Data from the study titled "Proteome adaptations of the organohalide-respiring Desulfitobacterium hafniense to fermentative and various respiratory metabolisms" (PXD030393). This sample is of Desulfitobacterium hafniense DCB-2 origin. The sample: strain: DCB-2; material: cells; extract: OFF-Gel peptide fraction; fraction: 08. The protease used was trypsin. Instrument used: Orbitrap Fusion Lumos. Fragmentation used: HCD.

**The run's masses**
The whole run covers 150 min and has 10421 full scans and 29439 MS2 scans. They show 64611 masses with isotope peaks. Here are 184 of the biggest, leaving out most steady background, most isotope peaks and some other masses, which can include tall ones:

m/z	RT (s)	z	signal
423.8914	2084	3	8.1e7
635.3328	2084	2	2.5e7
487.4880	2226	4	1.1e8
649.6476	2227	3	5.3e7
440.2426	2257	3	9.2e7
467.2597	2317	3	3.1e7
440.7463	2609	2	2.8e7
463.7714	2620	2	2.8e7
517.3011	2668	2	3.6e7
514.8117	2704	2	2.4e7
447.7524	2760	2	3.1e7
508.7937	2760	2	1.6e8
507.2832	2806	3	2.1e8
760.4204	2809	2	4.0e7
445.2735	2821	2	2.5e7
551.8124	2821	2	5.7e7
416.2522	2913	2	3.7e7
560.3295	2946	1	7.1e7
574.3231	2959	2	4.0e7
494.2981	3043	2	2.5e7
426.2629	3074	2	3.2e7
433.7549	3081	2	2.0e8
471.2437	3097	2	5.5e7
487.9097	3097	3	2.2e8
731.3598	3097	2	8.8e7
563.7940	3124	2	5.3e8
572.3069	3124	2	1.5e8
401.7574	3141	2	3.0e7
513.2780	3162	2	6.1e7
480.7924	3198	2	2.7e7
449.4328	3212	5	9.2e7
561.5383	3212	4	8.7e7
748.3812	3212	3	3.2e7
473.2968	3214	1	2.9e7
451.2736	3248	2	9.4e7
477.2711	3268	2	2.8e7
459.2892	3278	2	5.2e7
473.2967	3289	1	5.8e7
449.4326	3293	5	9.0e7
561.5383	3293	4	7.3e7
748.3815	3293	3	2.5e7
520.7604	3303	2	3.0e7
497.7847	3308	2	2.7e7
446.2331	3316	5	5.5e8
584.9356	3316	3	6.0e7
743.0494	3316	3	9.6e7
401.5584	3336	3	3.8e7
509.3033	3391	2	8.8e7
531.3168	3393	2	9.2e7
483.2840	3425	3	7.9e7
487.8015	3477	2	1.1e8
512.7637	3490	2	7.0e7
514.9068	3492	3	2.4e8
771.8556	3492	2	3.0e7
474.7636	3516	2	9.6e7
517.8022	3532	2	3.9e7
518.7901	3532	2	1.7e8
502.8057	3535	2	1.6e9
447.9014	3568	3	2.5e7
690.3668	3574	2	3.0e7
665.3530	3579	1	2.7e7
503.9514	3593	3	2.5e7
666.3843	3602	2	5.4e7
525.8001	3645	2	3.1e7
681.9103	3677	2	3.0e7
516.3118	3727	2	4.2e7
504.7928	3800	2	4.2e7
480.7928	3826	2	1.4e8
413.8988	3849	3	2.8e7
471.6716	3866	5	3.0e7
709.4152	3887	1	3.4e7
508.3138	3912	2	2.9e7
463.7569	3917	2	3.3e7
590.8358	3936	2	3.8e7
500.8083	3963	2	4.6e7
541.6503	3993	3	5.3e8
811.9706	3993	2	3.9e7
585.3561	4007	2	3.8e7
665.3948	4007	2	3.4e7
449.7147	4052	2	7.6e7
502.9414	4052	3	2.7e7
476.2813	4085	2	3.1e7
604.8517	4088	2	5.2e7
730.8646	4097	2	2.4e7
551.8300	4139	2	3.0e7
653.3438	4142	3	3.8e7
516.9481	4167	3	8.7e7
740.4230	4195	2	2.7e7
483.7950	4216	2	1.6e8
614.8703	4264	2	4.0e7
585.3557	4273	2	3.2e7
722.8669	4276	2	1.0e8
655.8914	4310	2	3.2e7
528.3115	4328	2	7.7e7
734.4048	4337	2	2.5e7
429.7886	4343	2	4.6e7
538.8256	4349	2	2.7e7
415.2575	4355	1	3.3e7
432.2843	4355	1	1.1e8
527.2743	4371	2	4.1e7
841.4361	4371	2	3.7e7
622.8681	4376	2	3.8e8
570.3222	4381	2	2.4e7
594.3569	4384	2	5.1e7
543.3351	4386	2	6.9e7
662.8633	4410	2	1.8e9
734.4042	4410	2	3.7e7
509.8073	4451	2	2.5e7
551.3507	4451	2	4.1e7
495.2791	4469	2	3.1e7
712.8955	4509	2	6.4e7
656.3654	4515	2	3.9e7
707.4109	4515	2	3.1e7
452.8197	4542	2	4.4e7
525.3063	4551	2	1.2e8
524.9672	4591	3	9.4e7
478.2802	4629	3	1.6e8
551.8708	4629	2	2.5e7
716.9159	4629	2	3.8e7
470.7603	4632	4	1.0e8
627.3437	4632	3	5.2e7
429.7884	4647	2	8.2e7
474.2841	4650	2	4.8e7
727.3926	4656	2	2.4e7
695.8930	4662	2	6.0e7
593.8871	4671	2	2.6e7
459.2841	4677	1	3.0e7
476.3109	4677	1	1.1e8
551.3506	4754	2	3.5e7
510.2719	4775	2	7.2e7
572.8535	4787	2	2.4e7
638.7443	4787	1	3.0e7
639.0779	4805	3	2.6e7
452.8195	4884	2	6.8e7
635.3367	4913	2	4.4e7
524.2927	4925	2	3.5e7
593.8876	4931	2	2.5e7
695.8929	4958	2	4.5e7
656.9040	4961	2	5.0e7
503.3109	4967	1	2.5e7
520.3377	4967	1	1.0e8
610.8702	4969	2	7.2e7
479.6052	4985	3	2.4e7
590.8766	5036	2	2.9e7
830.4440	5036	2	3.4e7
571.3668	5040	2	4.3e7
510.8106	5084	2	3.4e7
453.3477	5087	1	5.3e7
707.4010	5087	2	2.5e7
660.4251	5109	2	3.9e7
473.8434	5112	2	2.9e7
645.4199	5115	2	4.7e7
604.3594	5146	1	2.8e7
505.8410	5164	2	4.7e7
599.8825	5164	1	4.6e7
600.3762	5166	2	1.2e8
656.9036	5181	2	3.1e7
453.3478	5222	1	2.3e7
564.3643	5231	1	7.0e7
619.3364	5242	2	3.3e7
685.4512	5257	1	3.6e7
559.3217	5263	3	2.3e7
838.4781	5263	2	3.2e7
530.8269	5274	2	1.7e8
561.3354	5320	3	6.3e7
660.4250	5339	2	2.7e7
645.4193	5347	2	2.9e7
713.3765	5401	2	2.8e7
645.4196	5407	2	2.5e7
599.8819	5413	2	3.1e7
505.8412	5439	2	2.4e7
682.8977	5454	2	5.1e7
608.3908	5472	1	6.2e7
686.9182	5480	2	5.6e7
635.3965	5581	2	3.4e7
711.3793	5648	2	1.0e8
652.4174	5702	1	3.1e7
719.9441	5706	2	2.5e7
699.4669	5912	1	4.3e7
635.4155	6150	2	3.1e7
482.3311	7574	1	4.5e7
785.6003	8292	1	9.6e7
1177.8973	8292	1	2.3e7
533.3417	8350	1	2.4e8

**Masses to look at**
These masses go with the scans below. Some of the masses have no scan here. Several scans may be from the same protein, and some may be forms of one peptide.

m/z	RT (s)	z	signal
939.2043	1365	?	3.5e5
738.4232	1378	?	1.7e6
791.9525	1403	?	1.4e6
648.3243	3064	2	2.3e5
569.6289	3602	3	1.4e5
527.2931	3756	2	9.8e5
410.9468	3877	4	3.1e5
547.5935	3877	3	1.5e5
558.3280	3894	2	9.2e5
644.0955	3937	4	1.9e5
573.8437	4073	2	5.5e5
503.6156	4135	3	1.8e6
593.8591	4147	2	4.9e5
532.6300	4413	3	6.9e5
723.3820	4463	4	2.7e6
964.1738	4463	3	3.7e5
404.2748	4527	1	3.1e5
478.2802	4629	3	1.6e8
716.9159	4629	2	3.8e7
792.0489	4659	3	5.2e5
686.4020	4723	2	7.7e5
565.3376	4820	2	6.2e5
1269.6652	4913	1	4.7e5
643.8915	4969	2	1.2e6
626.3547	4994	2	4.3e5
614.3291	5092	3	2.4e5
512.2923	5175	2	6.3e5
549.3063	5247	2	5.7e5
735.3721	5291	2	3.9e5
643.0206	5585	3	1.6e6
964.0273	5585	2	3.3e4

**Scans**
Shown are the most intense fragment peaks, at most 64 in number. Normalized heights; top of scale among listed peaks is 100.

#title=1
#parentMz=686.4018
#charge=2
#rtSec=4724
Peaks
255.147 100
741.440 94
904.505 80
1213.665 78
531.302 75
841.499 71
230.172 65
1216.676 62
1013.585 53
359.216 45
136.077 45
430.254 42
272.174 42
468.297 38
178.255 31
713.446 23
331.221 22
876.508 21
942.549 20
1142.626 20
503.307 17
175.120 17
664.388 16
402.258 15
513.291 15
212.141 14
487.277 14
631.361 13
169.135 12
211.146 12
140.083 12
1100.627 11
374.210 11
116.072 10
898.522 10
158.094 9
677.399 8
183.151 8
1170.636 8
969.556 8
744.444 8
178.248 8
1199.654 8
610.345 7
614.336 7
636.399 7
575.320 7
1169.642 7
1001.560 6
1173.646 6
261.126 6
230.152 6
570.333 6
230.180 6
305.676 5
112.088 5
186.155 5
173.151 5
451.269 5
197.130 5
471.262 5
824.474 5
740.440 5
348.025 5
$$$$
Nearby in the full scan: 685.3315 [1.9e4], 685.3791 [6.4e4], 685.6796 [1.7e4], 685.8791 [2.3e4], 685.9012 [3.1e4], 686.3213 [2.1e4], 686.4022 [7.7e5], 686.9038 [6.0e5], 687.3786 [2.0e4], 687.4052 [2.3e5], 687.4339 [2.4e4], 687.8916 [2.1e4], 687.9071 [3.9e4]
Ranked matches:
1) [TMT6plex]-EATPLYPVPR 99%
From: Iron-containing alcohol dehydrogenase (Dhaf_2180, B8FSK3)
Fragment annotation: {"imm R-NH3": 112.088, "imm Y": 136.077, "y1-NH3": 158.094, "internal-PV-CO": 169.135, "y1": 175.120, "internal-PL-CO": 183.151, "internal-PV": 197.130, "internal-PL": 211.146, "whole tag": 230.172, "y2-NH3": 255.147, "internal-YP": 261.126, "y2": 272.174, "a1": 331.221, "b1": 359.216, "internal-PLY": 374.210, "a2": 402.258, "b2": 430.254, "y4-NH3": 451.269, "y4": 468.297, "internal-PLYP": 471.262, "a3": 503.307, "b3-H2O": 513.291, "b3": 531.302, "internal-PLYPV": 570.333, "b4-H2O": 610.345, "y5-NH3": 614.336, "y5": 631.361, "p-H2O 2+": 677.399, "a5": 713.446, "b5": 741.440, "y6": 744.444, "y7-NH3": 824.474, "y7": 841.499, "a6": 876.508, "b6": 904.505, "y8": 942.549, "b7": 1001.560, "y9": 1013.585, "b8": 1100.627}

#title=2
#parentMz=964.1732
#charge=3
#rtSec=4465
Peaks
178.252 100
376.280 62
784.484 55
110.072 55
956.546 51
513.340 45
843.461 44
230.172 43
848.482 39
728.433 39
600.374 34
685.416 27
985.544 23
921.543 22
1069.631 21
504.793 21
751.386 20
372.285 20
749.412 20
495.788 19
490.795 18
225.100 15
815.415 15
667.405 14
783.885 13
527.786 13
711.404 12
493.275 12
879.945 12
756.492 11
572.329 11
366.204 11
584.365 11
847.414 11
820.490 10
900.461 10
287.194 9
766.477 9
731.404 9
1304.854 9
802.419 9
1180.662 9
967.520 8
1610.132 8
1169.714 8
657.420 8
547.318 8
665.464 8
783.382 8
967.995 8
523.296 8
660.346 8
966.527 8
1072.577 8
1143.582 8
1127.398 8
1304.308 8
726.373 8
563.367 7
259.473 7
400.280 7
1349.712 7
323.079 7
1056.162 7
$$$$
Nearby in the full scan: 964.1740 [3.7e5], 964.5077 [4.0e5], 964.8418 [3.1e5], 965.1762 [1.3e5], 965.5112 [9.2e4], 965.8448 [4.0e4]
Ranked matches:
1) [TMT6plex]-GLM[Oxidation]TTVHSYTNDQQILDQSHK[TMT6plex] 99%
From: Glyceraldehyde-3-phosphate dehydrogenase (Dhaf_2781, B8FX86)
Fragment annotation: {"imm H": 110.072, "internal-HS": 225.100, "whole tag": 230.172, "b1": 287.194, "a2": 372.285, "y1": 376.280, "b2": 400.280, "b7 2+": 493.275, "y2": 513.340, "b8-H2O 2+": 527.786, "b3": 547.318, "b4-CH4SO": 584.365, "y3": 600.374, "b5-CH4SO": 685.416, "y4-NH3": 711.404, "y4": 728.433, "b5-H2O": 731.404, "b5": 749.412, "b12 2+": 783.382, "b12 2+ isotope": 783.885, "b6-CH4SO": 784.484, "a6": 820.490, "y5": 843.461, "b13 2+": 847.414, "b6": 848.482, "b7-CH4SO": 921.543, "y6": 956.546, "b15 2+": 967.995, "b7": 985.544, "y7": 1069.631, "b8": 1072.577, "y8-NH3": 1180.662}

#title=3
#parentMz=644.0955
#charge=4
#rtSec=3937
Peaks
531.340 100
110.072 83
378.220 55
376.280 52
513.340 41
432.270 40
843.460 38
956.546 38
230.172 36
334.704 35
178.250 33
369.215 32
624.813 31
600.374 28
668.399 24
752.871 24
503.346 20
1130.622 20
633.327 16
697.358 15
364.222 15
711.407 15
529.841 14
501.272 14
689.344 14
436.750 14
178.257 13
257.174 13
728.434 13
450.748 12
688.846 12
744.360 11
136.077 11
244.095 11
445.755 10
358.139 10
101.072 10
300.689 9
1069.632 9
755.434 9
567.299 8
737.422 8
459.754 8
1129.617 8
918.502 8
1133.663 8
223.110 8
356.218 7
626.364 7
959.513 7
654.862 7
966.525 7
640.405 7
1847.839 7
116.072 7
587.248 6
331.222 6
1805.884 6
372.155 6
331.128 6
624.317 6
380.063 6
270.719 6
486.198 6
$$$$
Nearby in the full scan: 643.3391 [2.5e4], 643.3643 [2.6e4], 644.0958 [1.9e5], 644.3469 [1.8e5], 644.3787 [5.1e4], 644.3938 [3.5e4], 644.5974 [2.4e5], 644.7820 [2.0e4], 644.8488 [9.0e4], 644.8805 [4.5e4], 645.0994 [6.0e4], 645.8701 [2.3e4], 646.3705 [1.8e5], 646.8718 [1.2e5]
Relative to scan 2, the neutral mass is about 317.14 Da lighter. Shared peaks include scan 2's y1, y2, y3, y4, y5, y6 and y7. Moved by the same mass, divided by the ion's charge: that scan's b5 to 432.270 (b2 here), b6 to 531.340 (b3 here), b7 to 668.399 (b4 here), b7 2+ to 334.704 (b4 2+ here), b8 to 755.434 (b5 here).
Ranked matches:
1) [TMT6plex]-TTVHSYTNDQQILDQSHK[TMT6plex] 99%
From: Glyceraldehyde-3-phosphate dehydrogenase (Dhaf_2781, B8FX86)
Fragment annotation: {"imm Q": 101.072, "imm H": 110.072, "imm Y": 136.077, "whole tag": 230.172, "internal-DQ": 244.095, "y2 2+": 257.174, "y3 2+": 300.689, "internal-TND": 331.128, "b1": 331.222, "b4 2+": 334.704, "internal-NDQ": 358.139, "b5-H2O 2+": 369.215, "internal-DQQ": 372.155, "y1": 376.280, "b5 2+": 378.220, "b2": 432.270, "b6-H2O 2+": 450.748, "b6 2+": 459.754, "internal-NDQQ": 486.198, "b7-H2O 2+": 501.272, "a3": 503.346, "y2": 513.340, "b3": 531.340, "b8 2+": 567.299, "y3": 600.374, "b9 2+": 624.813, "a4": 640.405, "y9-NH3 2+": 654.862, "b4": 668.399, "b10 2+": 688.846, "b10 2+ isotope": 689.344, "y4-NH3": 711.407, "y4": 728.434, "b5-H2O": 737.422, "b11-NH3 2+": 744.360, "b11 2+": 752.871, "b5": 755.434, "y5": 843.460, "b6": 918.502, "y6": 956.546, "y7": 1069.632}

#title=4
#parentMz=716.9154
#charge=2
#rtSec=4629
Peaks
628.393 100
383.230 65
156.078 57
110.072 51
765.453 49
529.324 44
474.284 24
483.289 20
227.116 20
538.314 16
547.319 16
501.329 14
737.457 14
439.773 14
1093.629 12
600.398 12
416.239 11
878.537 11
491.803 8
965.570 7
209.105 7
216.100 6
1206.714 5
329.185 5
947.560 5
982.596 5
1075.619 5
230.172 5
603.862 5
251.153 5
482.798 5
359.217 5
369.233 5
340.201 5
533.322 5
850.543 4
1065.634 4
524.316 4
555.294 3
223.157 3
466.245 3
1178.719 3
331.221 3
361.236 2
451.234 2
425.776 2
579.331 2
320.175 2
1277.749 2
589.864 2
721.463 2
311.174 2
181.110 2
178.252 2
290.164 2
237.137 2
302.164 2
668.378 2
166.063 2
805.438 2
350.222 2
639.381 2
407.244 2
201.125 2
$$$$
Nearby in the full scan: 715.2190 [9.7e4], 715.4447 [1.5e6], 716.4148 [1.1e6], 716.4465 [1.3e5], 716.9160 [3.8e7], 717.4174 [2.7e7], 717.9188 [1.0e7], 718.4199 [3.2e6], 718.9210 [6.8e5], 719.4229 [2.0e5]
Ranked matches:
1) [TMT6plex]-EGLVHISQLAH 99%
From: Polyribonucleotide nucleotidyltransferase (pnp, B8FR00)
Fragment annotation: {"imm H": 110.072, "y1": 156.078, "internal-IS": 201.125, "y2-H2O": 209.105, "internal-SQ": 216.100, "internal-HI-CO": 223.157, "y2": 227.116, "whole tag": 230.172, "internal-VH": 237.137, "internal-HI": 251.153, "internal-ISQ-H2O": 311.174, "internal-ISQ": 329.185, "a1": 331.221, "y3": 340.201, "internal-LVH": 350.222, "b1": 359.217, "b5 2+": 383.230, "internal-GLVH": 407.244, "b2": 416.239, "b6 2+": 439.773, "y4-NH3": 451.234, "internal-HISQ": 466.245, "b7-H2O 2+": 474.284, "b7 2+": 483.289, "a3": 501.329, "b3": 529.324, "b8-H2O 2+": 538.314, "b8 2+": 547.319, "y5": 555.294, "a4": 600.398, "b9 2+": 603.862, "b4": 628.393, "b10 2+": 639.381, "y6": 668.378, "a5": 737.457, "b5": 765.453, "y7": 805.438, "a6": 850.543, "b6": 878.537, "b7-H2O": 947.560, "b7": 965.570, "a8": 1065.634, "b8-H2O": 1075.619, "b8": 1093.629, "a9": 1178.719, "b9": 1206.714, "b10": 1277.749}

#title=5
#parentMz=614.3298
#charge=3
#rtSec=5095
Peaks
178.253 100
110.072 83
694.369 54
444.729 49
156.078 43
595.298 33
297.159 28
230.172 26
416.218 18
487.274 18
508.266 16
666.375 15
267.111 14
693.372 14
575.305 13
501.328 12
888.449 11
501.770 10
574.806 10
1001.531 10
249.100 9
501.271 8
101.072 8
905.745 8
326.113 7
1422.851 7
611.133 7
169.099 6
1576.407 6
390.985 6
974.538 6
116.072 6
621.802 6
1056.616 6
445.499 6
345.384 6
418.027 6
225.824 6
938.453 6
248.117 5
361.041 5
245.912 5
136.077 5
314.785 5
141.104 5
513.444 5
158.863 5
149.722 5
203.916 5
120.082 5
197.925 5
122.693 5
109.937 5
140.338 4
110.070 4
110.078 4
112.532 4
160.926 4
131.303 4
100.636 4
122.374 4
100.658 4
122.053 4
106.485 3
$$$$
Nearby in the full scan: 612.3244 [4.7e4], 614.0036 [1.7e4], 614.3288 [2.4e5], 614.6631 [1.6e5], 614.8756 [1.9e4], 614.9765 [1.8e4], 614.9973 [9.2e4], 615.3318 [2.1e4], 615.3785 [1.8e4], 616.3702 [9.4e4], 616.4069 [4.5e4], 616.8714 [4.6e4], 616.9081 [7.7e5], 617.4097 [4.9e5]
Ranked matches:
1) [TMT6plex]-YDSVHGIFPAQIQH 99%
From: Glyceraldehyde-3-phosphate dehydrogenase (Dhaf_2781, B8FX86)
Fragment annotation: {"imm Q": 101.072, "imm H": 110.072, "imm F": 120.082, "imm Y": 136.077, "internal-PA-CO": 141.104, "y1": 156.078, "internal-PA": 169.099, "whole tag": 230.172, "y2-NH3": 267.111, "internal-PAQ": 297.159, "b5 2+": 416.218, "b6 2+": 444.729, "b7 2+": 501.271, "b7 2+ isotope": 501.770, "b2": 508.266, "b8 2+": 574.806, "b8 2+ isotope": 575.305, "b3": 595.298, "a4": 666.375, "y6": 693.372, "b4": 694.369, "b6": 888.449, "b7": 1001.531}

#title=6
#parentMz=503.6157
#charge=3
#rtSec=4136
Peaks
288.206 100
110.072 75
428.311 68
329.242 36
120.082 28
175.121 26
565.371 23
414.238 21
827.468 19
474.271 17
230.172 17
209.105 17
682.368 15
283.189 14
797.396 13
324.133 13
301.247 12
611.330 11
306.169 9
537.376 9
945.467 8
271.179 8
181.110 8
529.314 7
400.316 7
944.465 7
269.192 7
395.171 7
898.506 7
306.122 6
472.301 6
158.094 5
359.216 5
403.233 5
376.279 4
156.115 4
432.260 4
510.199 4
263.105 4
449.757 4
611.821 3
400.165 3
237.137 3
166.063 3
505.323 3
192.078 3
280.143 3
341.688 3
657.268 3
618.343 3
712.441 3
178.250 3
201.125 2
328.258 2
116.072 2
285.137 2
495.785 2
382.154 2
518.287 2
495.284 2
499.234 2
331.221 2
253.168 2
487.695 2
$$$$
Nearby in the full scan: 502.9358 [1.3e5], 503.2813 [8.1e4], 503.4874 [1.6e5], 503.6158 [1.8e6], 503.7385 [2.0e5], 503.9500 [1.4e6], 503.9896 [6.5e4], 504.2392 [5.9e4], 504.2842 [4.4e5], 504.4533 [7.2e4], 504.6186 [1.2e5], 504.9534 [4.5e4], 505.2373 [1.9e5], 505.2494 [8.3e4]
Ranked matches:
1) [TMT6plex]-VVHFDAHADLR 99%
From: Agmatinase (Dhaf_0178, B8FZG3)
Fragment annotation: {"imm H": 110.072, "imm F": 120.082, "y1-NH3": 158.094, "y1": 175.121, "internal-AH-CO": 181.110, "internal-AH": 209.105, "whole tag": 230.172, "internal-VH": 237.137, "internal-FD": 263.105, "y2-NH3": 271.179, "internal-AHA": 280.143, "b3 2+": 283.189, "internal-HF": 285.137, "y2": 288.206, "a1": 301.247, "y5 2+": 306.169, "internal-DAH": 324.133, "b1": 329.242, "y6 2+": 341.688, "internal-DAHA": 395.171, "internal-HFD": 400.165, "a2": 400.316, "y3": 403.233, "b5 2+": 414.238, "b2": 428.311, "b6 2+": 449.757, "y4": 474.271, "internal-VHFD": 499.234, "b7 2+": 518.287, "a3": 537.376, "b3": 565.371, "y5": 611.330, "y6": 682.368, "b4": 712.441, "y7": 797.396, "b5": 827.468, "b6": 898.506, "y8": 944.465}

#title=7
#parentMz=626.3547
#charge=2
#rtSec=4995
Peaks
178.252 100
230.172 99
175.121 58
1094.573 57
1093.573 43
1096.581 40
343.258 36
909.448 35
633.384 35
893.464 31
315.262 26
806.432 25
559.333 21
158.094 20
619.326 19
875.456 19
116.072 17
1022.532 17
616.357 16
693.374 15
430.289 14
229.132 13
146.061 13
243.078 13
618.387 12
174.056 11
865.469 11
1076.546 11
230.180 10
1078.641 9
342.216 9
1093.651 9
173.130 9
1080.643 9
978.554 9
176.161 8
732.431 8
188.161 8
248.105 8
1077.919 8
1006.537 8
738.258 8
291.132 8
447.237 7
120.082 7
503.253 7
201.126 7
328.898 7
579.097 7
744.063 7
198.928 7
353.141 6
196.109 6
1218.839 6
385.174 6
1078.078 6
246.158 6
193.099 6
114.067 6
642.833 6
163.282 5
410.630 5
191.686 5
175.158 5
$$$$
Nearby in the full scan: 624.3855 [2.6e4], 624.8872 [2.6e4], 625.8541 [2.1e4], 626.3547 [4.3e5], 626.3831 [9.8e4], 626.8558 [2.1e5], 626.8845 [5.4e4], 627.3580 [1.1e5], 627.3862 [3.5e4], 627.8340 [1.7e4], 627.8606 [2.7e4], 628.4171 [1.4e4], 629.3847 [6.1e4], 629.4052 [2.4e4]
Ranked matches:
1) [TMT6plex]-LSEGW[Trp->Kynurenin]SLAR 90%
From: Transcription antitermination protein NusB (nusB, B8FQ61)
Fragment annotation: {"y1-NH3": 158.094, "y1": 175.121, "y2-NH3": 229.132, "whole tag": 230.172, "y2": 246.158, "a1": 315.262, "y3-NH3": 342.216, "b1": 343.258, "b2": 430.289, "b3": 559.333, "b4": 616.357, "y5-NH3": 619.326, "y6": 693.374, "b5": 806.432, "a6": 865.469, "b6-H2O": 875.456, "b6": 893.464, "y8": 909.448}

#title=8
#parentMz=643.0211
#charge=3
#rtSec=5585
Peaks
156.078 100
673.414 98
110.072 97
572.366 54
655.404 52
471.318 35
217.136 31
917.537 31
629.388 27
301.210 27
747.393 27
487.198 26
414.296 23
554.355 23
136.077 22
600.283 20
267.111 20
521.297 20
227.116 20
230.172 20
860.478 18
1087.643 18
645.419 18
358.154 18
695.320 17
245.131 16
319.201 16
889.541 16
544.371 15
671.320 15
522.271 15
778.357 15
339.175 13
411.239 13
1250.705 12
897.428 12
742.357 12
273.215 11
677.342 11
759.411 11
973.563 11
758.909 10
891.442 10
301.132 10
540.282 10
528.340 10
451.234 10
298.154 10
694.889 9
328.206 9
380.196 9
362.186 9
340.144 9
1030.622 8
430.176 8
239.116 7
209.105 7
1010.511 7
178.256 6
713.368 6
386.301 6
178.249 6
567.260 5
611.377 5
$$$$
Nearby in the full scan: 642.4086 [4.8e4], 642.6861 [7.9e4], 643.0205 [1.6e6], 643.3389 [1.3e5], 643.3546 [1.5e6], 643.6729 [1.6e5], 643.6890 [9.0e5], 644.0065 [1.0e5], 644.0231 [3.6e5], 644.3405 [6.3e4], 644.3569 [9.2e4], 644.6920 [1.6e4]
Ranked matches:
1) [TMT6plex]-ALGTTPFLGYHELAAH 99%
From: Alanine--tRNA ligase (alaS, Q24UT2)
Fragment annotation: {"imm H": 110.072, "imm Y": 136.077, "y1": 156.078, "y2-H2O": 209.105, "internal-PF-CO": 217.136, "y2": 227.116, "whole tag": 230.172, "internal-HE-CO": 239.116, "internal-PF": 245.131, "internal-HE": 267.111, "a1": 273.215, "y3": 298.154, "internal-YH": 301.132, "b1": 301.210, "y6 2+": 339.175, "internal-GYH": 358.154, "internal-HEL-H2O": 362.186, "internal-HEL": 380.196, "a2": 386.301, "y4": 411.239, "b2": 414.296, "internal-YHE": 430.176, "internal-HELA": 451.234, "b3": 471.318, "internal-GYHE": 487.198, "y5-H2O": 522.271, "y5": 540.282, "a4": 544.371, "b4-H2O": 554.355, "b4": 572.366, "a5": 645.419, "b5-H2O": 655.404, "b5": 673.414, "y6": 677.342, "b12 2+": 758.909, "b12 2+ isotope": 759.411, "a7": 889.541, "y8": 897.428, "b7": 917.537, "y9": 1010.511, "b8": 1030.622, "b9": 1087.643, "b10": 1250.705}

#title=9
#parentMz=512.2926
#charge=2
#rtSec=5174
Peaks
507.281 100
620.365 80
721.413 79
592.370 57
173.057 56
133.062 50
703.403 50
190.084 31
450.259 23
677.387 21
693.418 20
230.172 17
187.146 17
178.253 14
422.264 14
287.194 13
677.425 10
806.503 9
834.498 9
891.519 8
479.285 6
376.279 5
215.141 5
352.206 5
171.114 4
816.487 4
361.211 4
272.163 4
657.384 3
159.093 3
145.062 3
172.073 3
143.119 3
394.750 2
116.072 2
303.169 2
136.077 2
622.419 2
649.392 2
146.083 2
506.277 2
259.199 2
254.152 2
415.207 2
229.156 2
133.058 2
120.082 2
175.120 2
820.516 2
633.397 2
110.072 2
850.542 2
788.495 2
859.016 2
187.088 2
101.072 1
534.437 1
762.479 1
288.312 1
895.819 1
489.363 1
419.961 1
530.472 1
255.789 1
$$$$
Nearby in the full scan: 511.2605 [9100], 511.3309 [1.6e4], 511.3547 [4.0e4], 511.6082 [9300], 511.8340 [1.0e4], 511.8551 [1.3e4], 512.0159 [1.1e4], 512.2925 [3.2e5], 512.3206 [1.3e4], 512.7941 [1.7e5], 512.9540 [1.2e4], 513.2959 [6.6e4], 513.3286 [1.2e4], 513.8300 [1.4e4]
Ranked matches:
1) [TMT6plex]-GYGITLGN 99%
From: DNA-directed RNA polymerase subunit alpha (rpoA, B8G1Z4)
Fragment annotation: {"y1": 133.062, "imm Y": 136.077, "internal-GI-CO": 143.119, "internal-GI": 171.114, "y2-H2O": 172.073, "y2-NH3": 173.057, "internal-IT-CO": 187.146, "y2": 190.084, "internal-IT": 215.141, "whole tag": 230.172, "internal-GIT-H2O": 254.152, "a1": 259.199, "internal-GIT": 272.163, "b1": 287.194, "y3": 303.169, "a2": 422.264, "b2": 450.259, "a3": 479.285, "b3": 507.281, "a4": 592.370, "b4": 620.365, "a5": 693.418, "b5-H2O": 703.403, "b5": 721.413, "a6": 806.503, "b6-H2O": 816.487, "b6": 834.498, "b7": 891.519}

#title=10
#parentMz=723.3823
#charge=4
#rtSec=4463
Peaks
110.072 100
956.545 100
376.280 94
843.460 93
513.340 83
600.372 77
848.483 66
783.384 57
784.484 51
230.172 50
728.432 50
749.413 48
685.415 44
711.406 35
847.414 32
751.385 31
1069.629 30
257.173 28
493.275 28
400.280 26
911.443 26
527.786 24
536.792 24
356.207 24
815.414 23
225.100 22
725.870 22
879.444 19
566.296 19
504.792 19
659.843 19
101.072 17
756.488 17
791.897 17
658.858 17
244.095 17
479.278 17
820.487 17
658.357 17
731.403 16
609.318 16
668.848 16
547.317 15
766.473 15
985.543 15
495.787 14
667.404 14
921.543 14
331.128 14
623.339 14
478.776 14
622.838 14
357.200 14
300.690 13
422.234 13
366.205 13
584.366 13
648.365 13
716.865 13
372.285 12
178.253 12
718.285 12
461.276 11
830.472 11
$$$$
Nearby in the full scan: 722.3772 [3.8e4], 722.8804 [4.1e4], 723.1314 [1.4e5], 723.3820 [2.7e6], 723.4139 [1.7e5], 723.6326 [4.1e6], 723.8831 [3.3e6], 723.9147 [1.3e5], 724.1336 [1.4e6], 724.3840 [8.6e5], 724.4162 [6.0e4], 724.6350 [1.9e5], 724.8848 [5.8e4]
The same neutral mass as scan 2, at another charge and at about the same time. The peaks in common include scan 2's b13 2+, y1, y2, y3, y4, y5, y6 and y7.
Ranked matches:
1) [TMT6plex]-GLM[Oxidation]TTVHSYTNDQQILDQSHK[TMT6plex] 99%
From: Glyceraldehyde-3-phosphate dehydrogenase (Dhaf_2781, B8FX86)
Fragment annotation: {"imm Q": 101.072, "imm H": 110.072, "internal-HS": 225.100, "whole tag": 230.172, "internal-DQ": 244.095, "y2 2+": 257.173, "y3 2+": 300.690, "internal-TND": 331.128, "y4-NH3 2+": 356.207, "a2": 372.285, "y1": 376.280, "b2": 400.280, "y5 2+": 422.234, "y6 2+": 478.776, "b7 2+": 493.275, "y2": 513.340, "b8-H2O 2+": 527.786, "b8 2+": 536.792, "b3": 547.317, "b4-CH4SO": 584.366, "y3": 600.372, "b9-H2O 2+": 609.318, "b4": 648.365, "b10-H2O 2+": 659.843, "b10 2+": 668.848, "b5-CH4SO": 685.415, "y4-NH3": 711.406, "b11-H2O 2+": 716.865, "b11 2+": 725.870, "y4": 728.432, "b5-H2O": 731.403, "b5": 749.413, "b12 2+": 783.384, "b6-CH4SO": 784.484, "a6": 820.487, "b6-H2O": 830.472, "y5": 843.460, "b13 2+": 847.414, "b6": 848.483, "b14 2+": 911.443, "b7-CH4SO": 921.543, "y6": 956.545, "b7": 985.543, "y7": 1069.629}

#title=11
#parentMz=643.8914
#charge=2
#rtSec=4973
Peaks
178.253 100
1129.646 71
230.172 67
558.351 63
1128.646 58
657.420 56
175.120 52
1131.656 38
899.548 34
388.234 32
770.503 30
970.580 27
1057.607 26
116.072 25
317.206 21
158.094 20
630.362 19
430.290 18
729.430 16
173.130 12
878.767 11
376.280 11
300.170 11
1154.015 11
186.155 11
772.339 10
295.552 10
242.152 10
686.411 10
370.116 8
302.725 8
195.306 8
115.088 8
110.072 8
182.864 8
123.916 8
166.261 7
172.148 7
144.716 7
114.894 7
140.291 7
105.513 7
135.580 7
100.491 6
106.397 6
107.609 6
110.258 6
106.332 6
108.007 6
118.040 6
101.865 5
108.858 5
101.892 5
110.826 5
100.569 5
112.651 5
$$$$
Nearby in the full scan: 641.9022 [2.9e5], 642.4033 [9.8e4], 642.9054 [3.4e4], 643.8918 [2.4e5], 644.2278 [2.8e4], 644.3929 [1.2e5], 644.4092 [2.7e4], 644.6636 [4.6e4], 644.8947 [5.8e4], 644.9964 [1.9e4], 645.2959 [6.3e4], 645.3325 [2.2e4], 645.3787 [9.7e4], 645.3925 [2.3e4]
Ranked matches:
1) [TMT6plex]-SLQVIEAAAR 99%
From: Agmatinase (Dhaf_0178, B8FZG3)
Fragment annotation: {"y1-NH3": 158.094, "y1": 175.120, "whole tag": 230.172, "y3-NH3": 300.170, "b1": 317.206, "y4": 388.234, "b2": 430.290, "b3": 558.351, "y6": 630.362, "b4": 657.420, "y7": 729.430, "b5": 770.503, "b6": 899.548, "b7": 970.580}

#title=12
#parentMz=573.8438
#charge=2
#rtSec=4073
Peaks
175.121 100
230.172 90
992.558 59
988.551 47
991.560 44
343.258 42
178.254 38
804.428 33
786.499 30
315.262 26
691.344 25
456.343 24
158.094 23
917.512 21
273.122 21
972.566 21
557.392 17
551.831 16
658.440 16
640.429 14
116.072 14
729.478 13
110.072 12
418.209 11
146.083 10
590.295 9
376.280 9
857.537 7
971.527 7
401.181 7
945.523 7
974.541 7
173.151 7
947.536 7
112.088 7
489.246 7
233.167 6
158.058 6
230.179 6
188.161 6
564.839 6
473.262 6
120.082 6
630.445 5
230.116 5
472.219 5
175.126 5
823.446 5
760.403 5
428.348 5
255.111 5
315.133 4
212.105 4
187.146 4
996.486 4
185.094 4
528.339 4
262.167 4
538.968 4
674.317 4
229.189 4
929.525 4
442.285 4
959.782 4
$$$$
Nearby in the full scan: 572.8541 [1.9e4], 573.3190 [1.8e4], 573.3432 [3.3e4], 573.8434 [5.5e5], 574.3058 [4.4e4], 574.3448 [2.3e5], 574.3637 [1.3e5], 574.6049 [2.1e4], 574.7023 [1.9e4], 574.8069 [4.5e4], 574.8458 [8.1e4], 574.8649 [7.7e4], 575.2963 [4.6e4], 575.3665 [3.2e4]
Ranked matches:
1) [TMT6plex]-LITTAGADR 99%
From: Ribose-phosphate pyrophosphokinase (prs, B8FY56)
Fragment annotation: {"imm R-NH3": 112.088, "y1-NH3": 158.094, "y1": 175.121, "internal-TAG-H2O": 212.105, "internal-TAG": 230.116, "whole tag": 230.172, "y2-NH3": 273.122, "internal-AGAD": 315.133, "a1": 315.262, "b1": 343.258, "y4-NH3": 401.181, "y4": 418.209, "a2": 428.348, "b2": 456.343, "y5-NH3": 472.219, "y5": 489.246, "b3": 557.392, "p-H2O 2+": 564.839, "y6": 590.295, "a4": 630.445, "b4-H2O": 640.429, "b4": 658.440, "y7-NH3": 674.317, "y7": 691.344, "b5": 729.478, "b6": 786.499, "y8": 804.428, "b7": 857.537, "b8": 972.566}

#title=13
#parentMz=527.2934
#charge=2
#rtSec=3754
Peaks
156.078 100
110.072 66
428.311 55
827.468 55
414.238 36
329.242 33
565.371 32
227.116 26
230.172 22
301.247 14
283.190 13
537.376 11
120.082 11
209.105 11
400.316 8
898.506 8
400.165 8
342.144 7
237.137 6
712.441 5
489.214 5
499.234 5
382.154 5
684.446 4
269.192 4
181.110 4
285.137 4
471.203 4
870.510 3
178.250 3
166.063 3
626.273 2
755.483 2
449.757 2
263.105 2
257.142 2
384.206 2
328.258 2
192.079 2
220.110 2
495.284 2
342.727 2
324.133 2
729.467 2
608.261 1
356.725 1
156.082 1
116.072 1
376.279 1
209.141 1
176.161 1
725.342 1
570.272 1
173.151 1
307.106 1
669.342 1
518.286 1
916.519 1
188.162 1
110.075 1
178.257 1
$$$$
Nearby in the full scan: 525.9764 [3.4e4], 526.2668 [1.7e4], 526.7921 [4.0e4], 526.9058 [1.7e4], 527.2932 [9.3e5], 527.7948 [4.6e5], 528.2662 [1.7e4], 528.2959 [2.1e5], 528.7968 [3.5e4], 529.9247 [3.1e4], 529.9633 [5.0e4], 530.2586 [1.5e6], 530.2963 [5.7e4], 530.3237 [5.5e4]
Against scan 6, the neutral mass is about 455.25 Da lighter. Shared peaks include scan 6's b1, b2, b3, b4, b5, b5 2+, b6 and b6 2+. Moved by the same mass: that scan's y5 to 156.078 (y1 here), y6 to 227.116 (y2 here), y7 to 342.144 (y3 here), y8 to 489.214 (y4 here).
Ranked matches:
1) [TMT6plex]-VVHFDAH 99%
From: Agmatinase (Dhaf_0178, B8FZG3)
Fragment annotation: {"imm H": 110.072, "imm F": 120.082, "y1": 156.078, "y2-H2O": 209.105, "internal-VH-CO": 209.141, "y2": 227.116, "whole tag": 230.172, "internal-VH": 237.137, "internal-HF-CO": 257.142, "internal-FD": 263.105, "internal-HF": 285.137, "a1": 301.247, "y3-H2O": 324.133, "b1": 329.242, "y3": 342.144, "b4 2+": 356.725, "internal-VHF": 384.206, "internal-HFD": 400.165, "a2": 400.316, "b5 2+": 414.238, "b2": 428.311, "b6 2+": 449.757, "y4-H2O": 471.203, "y4": 489.214, "internal-VHFD": 499.234, "p-H2O 2+": 518.286, "a3": 537.376, "b3": 565.371, "y5-H2O": 608.261, "y5": 626.273, "a4": 684.446, "b4": 712.441, "y6": 725.342, "b5": 827.468, "a6": 870.510, "b6": 898.506}

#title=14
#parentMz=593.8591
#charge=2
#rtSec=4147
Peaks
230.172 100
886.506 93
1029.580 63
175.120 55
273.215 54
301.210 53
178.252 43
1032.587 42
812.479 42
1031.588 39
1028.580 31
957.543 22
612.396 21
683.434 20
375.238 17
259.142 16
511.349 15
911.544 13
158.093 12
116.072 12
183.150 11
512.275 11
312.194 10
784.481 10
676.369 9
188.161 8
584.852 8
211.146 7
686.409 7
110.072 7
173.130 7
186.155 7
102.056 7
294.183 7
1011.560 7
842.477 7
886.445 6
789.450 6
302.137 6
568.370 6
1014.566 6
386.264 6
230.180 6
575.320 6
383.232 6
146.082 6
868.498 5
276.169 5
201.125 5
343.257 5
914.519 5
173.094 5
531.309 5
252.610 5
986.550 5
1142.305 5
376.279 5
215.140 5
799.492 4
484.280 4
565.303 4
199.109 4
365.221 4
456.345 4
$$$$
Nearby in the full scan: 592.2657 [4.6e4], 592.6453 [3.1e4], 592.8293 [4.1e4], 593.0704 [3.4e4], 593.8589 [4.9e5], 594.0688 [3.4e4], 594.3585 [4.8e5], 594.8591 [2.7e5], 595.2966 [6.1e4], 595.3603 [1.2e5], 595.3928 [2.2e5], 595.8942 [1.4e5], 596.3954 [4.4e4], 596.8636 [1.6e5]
Ranked matches:
1) [TMT6plex]-APLTAEVTR 99%
From: N-acetylmuramoyl-L-alanine amidase (Dhaf_4484, B8FWI7)
Fragment annotation: {"imm E": 102.056, "y1-NH3": 158.093, "internal-TA": 173.094, "internal-VT-CO": 173.130, "y1": 175.120, "internal-PL-CO": 183.150, "internal-VT": 201.125, "internal-PL": 211.146, "internal-LT": 215.140, "whole tag": 230.172, "y2-NH3": 259.142, "a1": 273.215, "y2": 276.169, "internal-PLT-H2O": 294.183, "b1": 301.210, "internal-TAE": 302.137, "internal-PLT": 312.194, "y3": 375.238, "internal-PLTA": 383.232, "b3": 511.349, "internal-PLTAE": 512.275, "y5": 575.320, "p-H2O 2+": 584.852, "b4": 612.396, "y6": 676.369, "b5": 683.434, "a6": 784.481, "y7": 789.450, "b6": 812.479, "y8-H2O": 868.498, "y8": 886.506, "b7": 911.544}

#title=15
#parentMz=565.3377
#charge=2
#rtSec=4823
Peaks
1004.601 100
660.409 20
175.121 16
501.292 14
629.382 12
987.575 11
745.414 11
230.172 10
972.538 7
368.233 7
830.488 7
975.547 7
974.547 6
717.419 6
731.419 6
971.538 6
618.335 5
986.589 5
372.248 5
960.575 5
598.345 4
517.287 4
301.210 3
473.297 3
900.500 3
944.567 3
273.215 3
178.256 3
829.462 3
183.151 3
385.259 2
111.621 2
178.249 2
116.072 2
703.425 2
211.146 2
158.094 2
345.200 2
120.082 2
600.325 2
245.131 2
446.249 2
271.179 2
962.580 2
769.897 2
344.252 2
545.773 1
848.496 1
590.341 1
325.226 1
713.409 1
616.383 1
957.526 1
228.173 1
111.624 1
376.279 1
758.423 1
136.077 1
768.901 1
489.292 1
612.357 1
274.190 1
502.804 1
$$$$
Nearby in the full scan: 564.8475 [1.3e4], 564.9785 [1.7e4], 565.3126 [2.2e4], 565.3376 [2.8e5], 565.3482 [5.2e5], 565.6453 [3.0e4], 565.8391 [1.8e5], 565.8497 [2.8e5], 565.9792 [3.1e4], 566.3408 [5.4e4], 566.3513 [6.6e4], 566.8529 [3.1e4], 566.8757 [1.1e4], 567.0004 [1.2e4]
Ranked matches:
1) [TMT6plex]-AAEPFPLR 99%
From: methylaspartate ammonia-lyase (Dhaf_4400, B8FVK3)
Fragment annotation: {"imm F": 120.082, "y1-NH3": 158.094, "y1": 175.121, "whole tag": 230.172, "y2-NH3": 271.179, "a1": 273.215, "b1": 301.210, "a2": 344.252, "y3-NH3": 368.233, "b2": 372.248, "y3": 385.259, "a3": 473.297, "b3": 501.292, "b4": 598.345, "y5-NH3": 612.357, "y5": 629.382, "a5": 717.419, "b5": 745.414, "y6": 758.423, "y7": 829.462}

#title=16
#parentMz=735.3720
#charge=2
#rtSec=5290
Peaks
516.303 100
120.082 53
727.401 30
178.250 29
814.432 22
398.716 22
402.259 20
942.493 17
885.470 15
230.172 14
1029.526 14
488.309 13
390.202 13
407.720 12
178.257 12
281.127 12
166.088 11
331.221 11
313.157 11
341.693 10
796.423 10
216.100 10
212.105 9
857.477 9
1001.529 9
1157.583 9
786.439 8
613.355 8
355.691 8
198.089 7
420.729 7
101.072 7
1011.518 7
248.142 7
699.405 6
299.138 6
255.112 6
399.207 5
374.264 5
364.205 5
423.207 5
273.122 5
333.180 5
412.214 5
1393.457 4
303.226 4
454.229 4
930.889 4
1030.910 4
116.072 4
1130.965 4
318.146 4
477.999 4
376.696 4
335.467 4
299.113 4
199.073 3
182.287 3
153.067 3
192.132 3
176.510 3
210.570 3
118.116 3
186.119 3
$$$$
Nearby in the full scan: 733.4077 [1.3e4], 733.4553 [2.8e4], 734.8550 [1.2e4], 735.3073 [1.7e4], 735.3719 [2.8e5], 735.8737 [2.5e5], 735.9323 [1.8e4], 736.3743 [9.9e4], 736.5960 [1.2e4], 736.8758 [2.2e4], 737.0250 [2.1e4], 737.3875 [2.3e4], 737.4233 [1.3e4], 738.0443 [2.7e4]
Ranked matches:
1) [TMT6plex]-TANPNSAGSQFF 99%
From: Peptidyl-prolyl cis-trans isomerase (Dhaf_2997, B8FYU7)
Fragment annotation: {"imm Q": 101.072, "imm F": 120.082, "y1": 166.088, "internal-SQ-H2O": 198.089, "internal-NP": 212.105, "internal-SQ": 216.100, "whole tag": 230.172, "internal-NSA-H2O": 255.112, "internal-NSA": 273.122, "internal-PNS-H2O": 281.127, "internal-PNS": 299.138, "a1": 303.226, "y2": 313.157, "b1": 331.221, "a2": 374.264, "b2": 402.259, "y3-H2O": 423.207, "a3": 488.309, "b3": 516.303, "b4": 613.355, "a5": 699.405, "b5": 727.401, "a6": 786.439, "b6-H2O": 796.423, "b6": 814.432, "a7": 857.477, "b7": 885.470, "b8": 942.493, "a9": 1001.529, "b9-H2O": 1011.518, "b9": 1029.526, "b10": 1157.583}

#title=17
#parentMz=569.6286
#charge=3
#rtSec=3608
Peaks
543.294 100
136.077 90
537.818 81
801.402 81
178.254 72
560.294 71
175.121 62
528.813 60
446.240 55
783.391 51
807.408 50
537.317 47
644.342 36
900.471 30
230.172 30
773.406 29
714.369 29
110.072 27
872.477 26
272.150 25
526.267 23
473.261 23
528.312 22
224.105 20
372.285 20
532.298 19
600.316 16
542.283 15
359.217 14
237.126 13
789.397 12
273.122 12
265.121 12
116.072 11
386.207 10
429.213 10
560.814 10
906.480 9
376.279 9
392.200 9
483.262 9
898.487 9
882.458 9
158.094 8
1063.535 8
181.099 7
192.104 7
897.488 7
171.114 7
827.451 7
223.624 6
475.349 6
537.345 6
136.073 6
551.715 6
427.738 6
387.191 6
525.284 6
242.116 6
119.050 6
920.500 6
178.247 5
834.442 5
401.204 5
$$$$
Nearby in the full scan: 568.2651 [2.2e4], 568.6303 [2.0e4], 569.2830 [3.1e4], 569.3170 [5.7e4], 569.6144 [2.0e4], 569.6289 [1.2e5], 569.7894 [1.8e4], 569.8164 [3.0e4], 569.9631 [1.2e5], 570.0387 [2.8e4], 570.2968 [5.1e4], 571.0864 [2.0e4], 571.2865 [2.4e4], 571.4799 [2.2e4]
Ranked matches:
1) [TMT6plex]-ENSPGSVYTPPSSR 99%
From: Peptidase U62 modulator of DNA gyrase (Dhaf_4087, B8FT80)
Fragment annotation: {"imm Y": 136.077, "y1-NH3": 158.094, "y1": 175.121, "y4 2+": 223.624, "internal-SPG-H2O": 224.105, "whole tag": 230.172, "internal-YT-CO": 237.126, "internal-SPG": 242.116, "internal-YT": 265.121, "y5 2+": 272.150, "b1": 359.217, "y4-NH3": 429.213, "y4": 446.240, "b2": 473.261, "y5-H2O": 525.284, "y5-NH3": 526.267, "a3": 532.298, "b3-H2O": 542.283, "y5": 543.294, "b3": 560.294, "y6": 644.342, "b5": 714.369, "a6": 773.406, "b6-H2O": 783.391, "y7-H2O": 789.397, "b6": 801.402, "y7": 807.408, "a7": 872.477, "b7-H2O": 882.458, "b7": 900.471, "y8": 906.480, "b8": 1063.535}

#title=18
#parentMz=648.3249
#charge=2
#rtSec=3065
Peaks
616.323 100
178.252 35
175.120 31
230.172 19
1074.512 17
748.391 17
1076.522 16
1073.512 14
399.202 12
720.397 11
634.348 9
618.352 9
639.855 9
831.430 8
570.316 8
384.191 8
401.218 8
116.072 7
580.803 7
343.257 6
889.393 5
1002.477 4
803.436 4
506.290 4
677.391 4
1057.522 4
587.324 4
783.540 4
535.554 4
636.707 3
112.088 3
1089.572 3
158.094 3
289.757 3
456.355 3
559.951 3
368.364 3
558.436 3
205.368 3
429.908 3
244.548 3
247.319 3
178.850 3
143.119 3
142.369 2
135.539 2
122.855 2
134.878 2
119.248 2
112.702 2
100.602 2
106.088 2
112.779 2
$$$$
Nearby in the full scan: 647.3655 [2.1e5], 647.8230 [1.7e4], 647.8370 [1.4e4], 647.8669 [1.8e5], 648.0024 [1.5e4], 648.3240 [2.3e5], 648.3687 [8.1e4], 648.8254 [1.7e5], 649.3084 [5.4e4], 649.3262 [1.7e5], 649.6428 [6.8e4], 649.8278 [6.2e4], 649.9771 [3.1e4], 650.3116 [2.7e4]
Ranked matches:
1) [TMT6plex]-LM[Dioxidation]QNM[Oxidation]PER 90%
From: Large ribosomal subunit protein uL13 (rplM, B8FW04)
Fragment annotation: {"imm R-NH3": 112.088, "y1-NH3": 158.094, "y1": 175.120, "whole tag": 230.172, "b1": 343.257, "y3-NH3": 384.191, "y3": 401.218, "b2": 506.290, "p-CH4SO 2+": 616.323, "b3": 634.348, "a4": 720.397, "b4": 748.391, "b5-CH4SO": 831.430, "y7-CH4SO": 889.393, "b7-CH4SO": 1057.522}

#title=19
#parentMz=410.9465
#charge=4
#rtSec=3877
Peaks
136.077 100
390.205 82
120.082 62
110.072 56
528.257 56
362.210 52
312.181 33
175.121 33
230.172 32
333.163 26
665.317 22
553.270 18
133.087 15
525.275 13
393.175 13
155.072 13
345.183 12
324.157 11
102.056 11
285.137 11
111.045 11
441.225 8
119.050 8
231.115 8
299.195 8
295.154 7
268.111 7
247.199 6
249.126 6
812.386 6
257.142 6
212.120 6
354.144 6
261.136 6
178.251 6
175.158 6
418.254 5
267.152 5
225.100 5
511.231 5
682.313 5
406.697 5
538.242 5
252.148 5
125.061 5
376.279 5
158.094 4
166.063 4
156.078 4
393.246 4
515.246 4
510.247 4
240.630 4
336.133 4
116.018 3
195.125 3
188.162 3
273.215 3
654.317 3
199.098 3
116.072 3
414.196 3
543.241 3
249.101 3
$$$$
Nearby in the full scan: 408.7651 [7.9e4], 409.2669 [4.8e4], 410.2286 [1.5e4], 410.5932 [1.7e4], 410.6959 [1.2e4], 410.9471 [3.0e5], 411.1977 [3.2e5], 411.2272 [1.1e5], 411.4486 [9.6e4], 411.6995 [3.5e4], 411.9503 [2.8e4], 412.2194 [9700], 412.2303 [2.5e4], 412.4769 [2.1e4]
Ranked matches:
1) [TMT6plex]-C[Carbamidomethyl]YEFFHSEHR 99%
From: Molydopterin dinucleotide-binding region (Dhaf_1904, B8FQQ5)
Fragment annotation: {"imm E": 102.056, "imm H": 110.072, "imm F": 120.082, "imm Y": 136.077, "y1-NH3": 158.094, "y1": 175.121, "internal-HS": 225.100, "whole tag": 230.172, "internal-FH-CO": 257.142, "internal-FH": 285.137, "y2-NH3": 295.154, "y2": 312.181, "y5-H2O 2+": 324.157, "y5 2+": 333.163, "internal-HSE-H2O": 336.133, "internal-HSE": 354.144, "a1": 362.210, "b1": 390.205, "y6 2+": 406.697, "y3": 441.225, "y4-H2O": 510.247, "y4-NH3": 511.231, "a2": 525.275, "y4": 528.257, "b2": 553.270, "a3": 654.317, "y5": 665.317, "b3": 682.313, "y6": 812.386}

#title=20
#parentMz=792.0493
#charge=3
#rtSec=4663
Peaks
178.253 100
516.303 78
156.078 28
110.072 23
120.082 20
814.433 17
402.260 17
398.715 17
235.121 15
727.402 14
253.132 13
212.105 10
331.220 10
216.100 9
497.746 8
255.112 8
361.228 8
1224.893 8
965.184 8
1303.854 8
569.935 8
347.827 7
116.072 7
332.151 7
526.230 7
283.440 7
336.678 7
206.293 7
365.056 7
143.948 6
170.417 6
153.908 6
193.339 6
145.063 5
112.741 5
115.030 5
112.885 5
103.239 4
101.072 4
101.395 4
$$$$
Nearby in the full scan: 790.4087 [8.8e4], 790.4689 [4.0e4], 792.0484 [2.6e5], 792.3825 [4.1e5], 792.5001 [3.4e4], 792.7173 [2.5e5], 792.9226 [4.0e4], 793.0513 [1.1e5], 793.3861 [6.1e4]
Compared with scan 16, the neutral mass is about 904.40 Da heavier. The peaks in common include scan 16's b1, b2, b3, b5 and b6.
Ranked matches:
1) [TMT6plex]-TANPNSAGSQFFLM[Oxidation]HADSPH 85%
2) anything else 15%
From: Peptidyl-prolyl cis-trans isomerase (Dhaf_2997, B8FYU7)
Fragment annotation: {"imm Q": 101.072, "imm H": 110.072, "imm F": 120.082, "internal-GS": 145.063, "y1": 156.078, "internal-NP": 212.105, "internal-SQ": 216.100, "y2-H2O": 235.121, "y2": 253.132, "b1": 331.220, "y6 2+": 332.151, "b2": 402.260, "b3": 516.303, "y5": 526.230, "b5": 727.402, "b6": 814.433}

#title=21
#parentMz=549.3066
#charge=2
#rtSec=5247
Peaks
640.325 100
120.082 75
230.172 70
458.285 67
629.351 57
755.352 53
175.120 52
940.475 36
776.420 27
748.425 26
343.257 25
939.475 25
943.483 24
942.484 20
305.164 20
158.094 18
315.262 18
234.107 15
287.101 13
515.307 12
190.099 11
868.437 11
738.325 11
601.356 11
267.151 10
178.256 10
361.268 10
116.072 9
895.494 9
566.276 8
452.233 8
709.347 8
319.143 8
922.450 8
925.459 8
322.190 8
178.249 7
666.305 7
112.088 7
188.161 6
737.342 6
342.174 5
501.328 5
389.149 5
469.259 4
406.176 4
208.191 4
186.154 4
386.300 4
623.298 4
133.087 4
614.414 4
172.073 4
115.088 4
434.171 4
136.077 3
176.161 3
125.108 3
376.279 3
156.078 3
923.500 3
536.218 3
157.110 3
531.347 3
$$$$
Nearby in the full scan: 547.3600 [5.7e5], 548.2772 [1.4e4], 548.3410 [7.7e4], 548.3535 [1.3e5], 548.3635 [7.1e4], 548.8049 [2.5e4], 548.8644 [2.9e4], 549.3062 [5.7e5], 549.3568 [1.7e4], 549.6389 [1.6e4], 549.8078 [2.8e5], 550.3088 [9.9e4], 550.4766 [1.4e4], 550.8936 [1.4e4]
Ranked matches:
1) [TMT6plex]-IN[Deamidated]GNFFR 99%
From: Peptidase U62 modulator of DNA gyrase (Dhaf_4087, B8FT80)
Fragment annotation: {"imm R-NH3": 112.088, "imm F": 120.082, "y1-H2O": 157.110, "y1-NH3": 158.094, "internal-GN": 172.073, "y1": 175.120, "whole tag": 230.172, "internal-N[Deamidated]GN": 287.101, "y2-NH3": 305.164, "a1": 315.262, "internal-GNF": 319.143, "y2": 322.190, "b1": 343.257, "internal-N[Deamidated]GNF": 434.171, "y3-NH3": 452.233, "b2": 458.285, "y3": 469.259, "b3": 515.307, "y4-NH3": 566.276, "a4": 601.356, "y5-NH3": 623.298, "b4": 629.351, "y5": 640.325, "y6-NH3": 738.325, "a5": 748.425, "y6": 755.352, "b5": 776.420}

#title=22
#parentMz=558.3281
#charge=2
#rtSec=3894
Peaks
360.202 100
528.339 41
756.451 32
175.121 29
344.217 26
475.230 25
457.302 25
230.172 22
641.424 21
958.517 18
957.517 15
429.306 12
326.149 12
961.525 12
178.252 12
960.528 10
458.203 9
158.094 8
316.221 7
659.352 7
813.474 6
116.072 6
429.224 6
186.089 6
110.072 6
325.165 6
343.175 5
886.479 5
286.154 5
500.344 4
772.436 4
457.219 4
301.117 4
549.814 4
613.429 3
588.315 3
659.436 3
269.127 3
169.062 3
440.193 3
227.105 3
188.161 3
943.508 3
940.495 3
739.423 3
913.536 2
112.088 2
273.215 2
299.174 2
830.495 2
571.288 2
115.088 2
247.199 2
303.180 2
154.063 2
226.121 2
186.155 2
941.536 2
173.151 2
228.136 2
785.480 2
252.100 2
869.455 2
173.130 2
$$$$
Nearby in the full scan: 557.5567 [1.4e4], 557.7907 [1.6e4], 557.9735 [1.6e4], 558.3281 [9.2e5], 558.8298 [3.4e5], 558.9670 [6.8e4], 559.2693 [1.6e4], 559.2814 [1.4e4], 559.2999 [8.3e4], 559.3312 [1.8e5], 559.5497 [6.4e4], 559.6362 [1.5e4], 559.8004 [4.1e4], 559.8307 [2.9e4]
Ranked matches:
1) [TMT6plex]-NLALN[Deamidated]GQR 99%
From: Orn/Lys/Arg decarboxylase major region (Dhaf_0181, B8FZG6)
Fragment annotation: {"imm R-NH3": 112.088, "y1-NH3": 158.094, "y1": 175.121, "internal-GQ": 186.089, "whole tag": 230.172, "y2-NH3": 286.154, "internal-N[Deamidated]GQ": 301.117, "y2": 303.180, "a1": 316.221, "y3-NH3": 343.175, "b1": 344.217, "y3": 360.202, "a2": 429.306, "y4-H2O": 457.219, "b2": 457.302, "y4-NH3": 458.203, "y4": 475.230, "a3": 500.344, "b3": 528.339, "p-NH3 2+": 549.814, "y5-NH3": 571.288, "y5": 588.315, "a4": 613.429, "b4": 641.424, "y6": 659.352, "b5-NH3": 739.423, "b5": 756.451, "y7": 772.436, "a6": 785.480, "b6": 813.474, "a7": 913.536, "b7": 941.536}

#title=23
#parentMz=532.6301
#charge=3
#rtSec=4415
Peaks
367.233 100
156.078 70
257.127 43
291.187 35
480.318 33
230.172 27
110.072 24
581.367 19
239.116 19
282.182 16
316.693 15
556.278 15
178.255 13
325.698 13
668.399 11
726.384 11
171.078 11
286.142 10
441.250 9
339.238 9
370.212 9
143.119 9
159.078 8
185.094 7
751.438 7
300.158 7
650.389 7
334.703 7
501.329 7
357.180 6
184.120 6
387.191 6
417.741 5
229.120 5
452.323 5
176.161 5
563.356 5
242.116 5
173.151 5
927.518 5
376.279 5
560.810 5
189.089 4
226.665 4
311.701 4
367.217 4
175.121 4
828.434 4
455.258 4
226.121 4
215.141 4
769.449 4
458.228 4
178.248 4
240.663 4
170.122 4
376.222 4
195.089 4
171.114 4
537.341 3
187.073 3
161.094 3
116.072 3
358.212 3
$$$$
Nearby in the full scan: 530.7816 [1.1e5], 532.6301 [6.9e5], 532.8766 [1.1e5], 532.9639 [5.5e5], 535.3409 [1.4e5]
Ranked matches:
1) [TMT6plex]-HITSTTGLDALTH 99%
From: Iron-containing alcohol dehydrogenase (Dhaf_2180, B8FSK3)
Fragment annotation: {"imm H": 110.072, "internal-GL-CO": 143.119, "y1": 156.078, "internal-TG": 159.078, "internal-TS-CO": 161.094, "internal-TS-H2O": 171.078, "internal-GL": 171.114, "b1 2+": 184.120, "internal-DA": 187.073, "internal-TS": 189.089, "internal-IT": 215.141, "internal-LD": 229.120, "whole tag": 230.172, "y2-H2O": 239.116, "b2 2+": 240.663, "y2": 257.127, "b3-H2O 2+": 282.182, "internal-GLD": 286.142, "b3 2+": 291.187, "internal-LDA": 300.158, "b4-H2O 2+": 325.698, "b4 2+": 334.703, "a1": 339.238, "internal-GLDA": 357.180, "b1": 367.233, "y3": 370.212, "b5-H2O 2+": 376.222, "internal-TGLD": 387.191, "y4": 441.250, "a2": 452.323, "b7-H2O 2+": 455.258, "b2": 480.318, "y5": 556.278, "b3-H2O": 563.356, "b3": 581.367, "b4-H2O": 650.389, "b4": 668.399, "y7": 726.384, "b5-H2O": 751.438, "b5": 769.449, "b7": 927.518}

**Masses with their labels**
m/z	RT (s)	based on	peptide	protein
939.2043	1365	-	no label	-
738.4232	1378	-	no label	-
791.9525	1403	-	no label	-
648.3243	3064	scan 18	[TMT6plex]-LM[Dioxidation]QNM[Oxidation]PER	rplM
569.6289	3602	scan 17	[TMT6plex]-ENSPGSVYTPPSSR	Peptidase U62 modulator of DNA gyrase (B8FT80)
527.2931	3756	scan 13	[TMT6plex]-VVHFDAH	Agmatinase (B8FZG3)
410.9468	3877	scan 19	[TMT6plex]-C[Carbamidomethyl]YEFFHSEHR	Molydopterin dinucleotide-binding region (B8FQQ5)
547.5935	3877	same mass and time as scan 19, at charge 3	[TMT6plex]-C[Carbamidomethyl]YEFFHSEHR	Molydopterin dinucleotide-binding region (B8FQQ5)
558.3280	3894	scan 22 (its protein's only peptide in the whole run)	[TMT6plex]-NLALN[Deamidated]GQR	Orn/Lys/Arg decarboxylase major region (B8FZG6) (rests on one peptide)
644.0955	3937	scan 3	[TMT6plex]-TTVHSYTNDQQILDQSHK[TMT6plex]	Glyceraldehyde-3-phosphate dehydrogenase (B8FX86)
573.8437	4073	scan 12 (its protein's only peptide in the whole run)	[TMT6plex]-LITTAGADR	prs (rests on one peptide)
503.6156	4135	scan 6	[TMT6plex]-VVHFDAHADLR	Agmatinase (B8FZG3)
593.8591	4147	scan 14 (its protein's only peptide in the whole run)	[TMT6plex]-APLTAEVTR	N-acetylmuramoyl-L-alanine amidase (B8FWI7) (rests on one peptide)
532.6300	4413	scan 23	[TMT6plex]-HITSTTGLDALTH	Iron-containing alcohol dehydrogenase (B8FSK3)
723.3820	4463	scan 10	[TMT6plex]-GLM[Oxidation]TTVHSYTNDQQILDQSHK[TMT6plex]	Glyceraldehyde-3-phosphate dehydrogenase (B8FX86)
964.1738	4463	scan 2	[TMT6plex]-GLM[Oxidation]TTVHSYTNDQQILDQSHK[TMT6plex]	Glyceraldehyde-3-phosphate dehydrogenase (B8FX86)
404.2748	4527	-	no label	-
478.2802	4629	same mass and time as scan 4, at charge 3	[TMT6plex]-EGLVHISQLAH	pnp
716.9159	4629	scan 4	[TMT6plex]-EGLVHISQLAH	pnp
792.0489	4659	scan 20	[TMT6plex]-TANPNSAGSQFFLM[Oxidation]HADSPH	Peptidyl-prolyl cis-trans isomerase (B8FYU7)
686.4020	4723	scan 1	[TMT6plex]-EATPLYPVPR	Iron-containing alcohol dehydrogenase (B8FSK3)
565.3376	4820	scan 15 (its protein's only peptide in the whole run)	[TMT6plex]-AAEPFPLR	methylaspartate ammonia-lyase (B8FVK3) (rests on one peptide)
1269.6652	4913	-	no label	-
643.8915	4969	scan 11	[TMT6plex]-SLQVIEAAAR	Agmatinase (B8FZG3)
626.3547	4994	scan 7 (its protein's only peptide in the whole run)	[TMT6plex]-LSEGW[Trp->Kynurenin]SLAR	nusB (rests on one peptide)
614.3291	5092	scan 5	[TMT6plex]-YDSVHGIFPAQIQH	Glyceraldehyde-3-phosphate dehydrogenase (B8FX86)
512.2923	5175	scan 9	[TMT6plex]-GYGITLGN	rpoA
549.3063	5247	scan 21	[TMT6plex]-IN[Deamidated]GNFFR	Peptidase U62 modulator of DNA gyrase (B8FT80)
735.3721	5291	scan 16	[TMT6plex]-TANPNSAGSQFF	Peptidyl-prolyl cis-trans isomerase (B8FYU7)
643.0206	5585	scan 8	[TMT6plex]-ALGTTPFLGYHELAAH	alaS
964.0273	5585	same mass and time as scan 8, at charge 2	[TMT6plex]-ALGTTPFLGYHELAAH	alaS

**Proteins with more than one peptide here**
- Scans 1 and 23: 2 peptides of Iron-containing alcohol dehydrogenase (Dhaf_2180, B8FSK3). These scans cover residues 202-214 and 374-383 of its 405 residues.
- Scans 2, 3, 5 and 10: 3 peptides of Glyceraldehyde-3-phosphate dehydrogenase (Dhaf_2781, B8FX86). These scans cover residues 47-60 and 173-193 of its 334 residues.
- Scans 6, 11 and 13: 3 peptides of Agmatinase (Dhaf_0178, B8FZG3). These scans cover residues 85-94 and 129-139 of its 285 residues.
- Scans 16 and 20: 2 peptides of Peptidyl-prolyl cis-trans isomerase (Dhaf_2997, B8FYU7). These scans cover residues 104-123 of its 169 residues.
- Scans 17 and 21: 2 peptides of Peptidase U62 modulator of DNA gyrase (Dhaf_4087, B8FT80). These scans cover residues 44-57 and 405-411 of its 440 residues.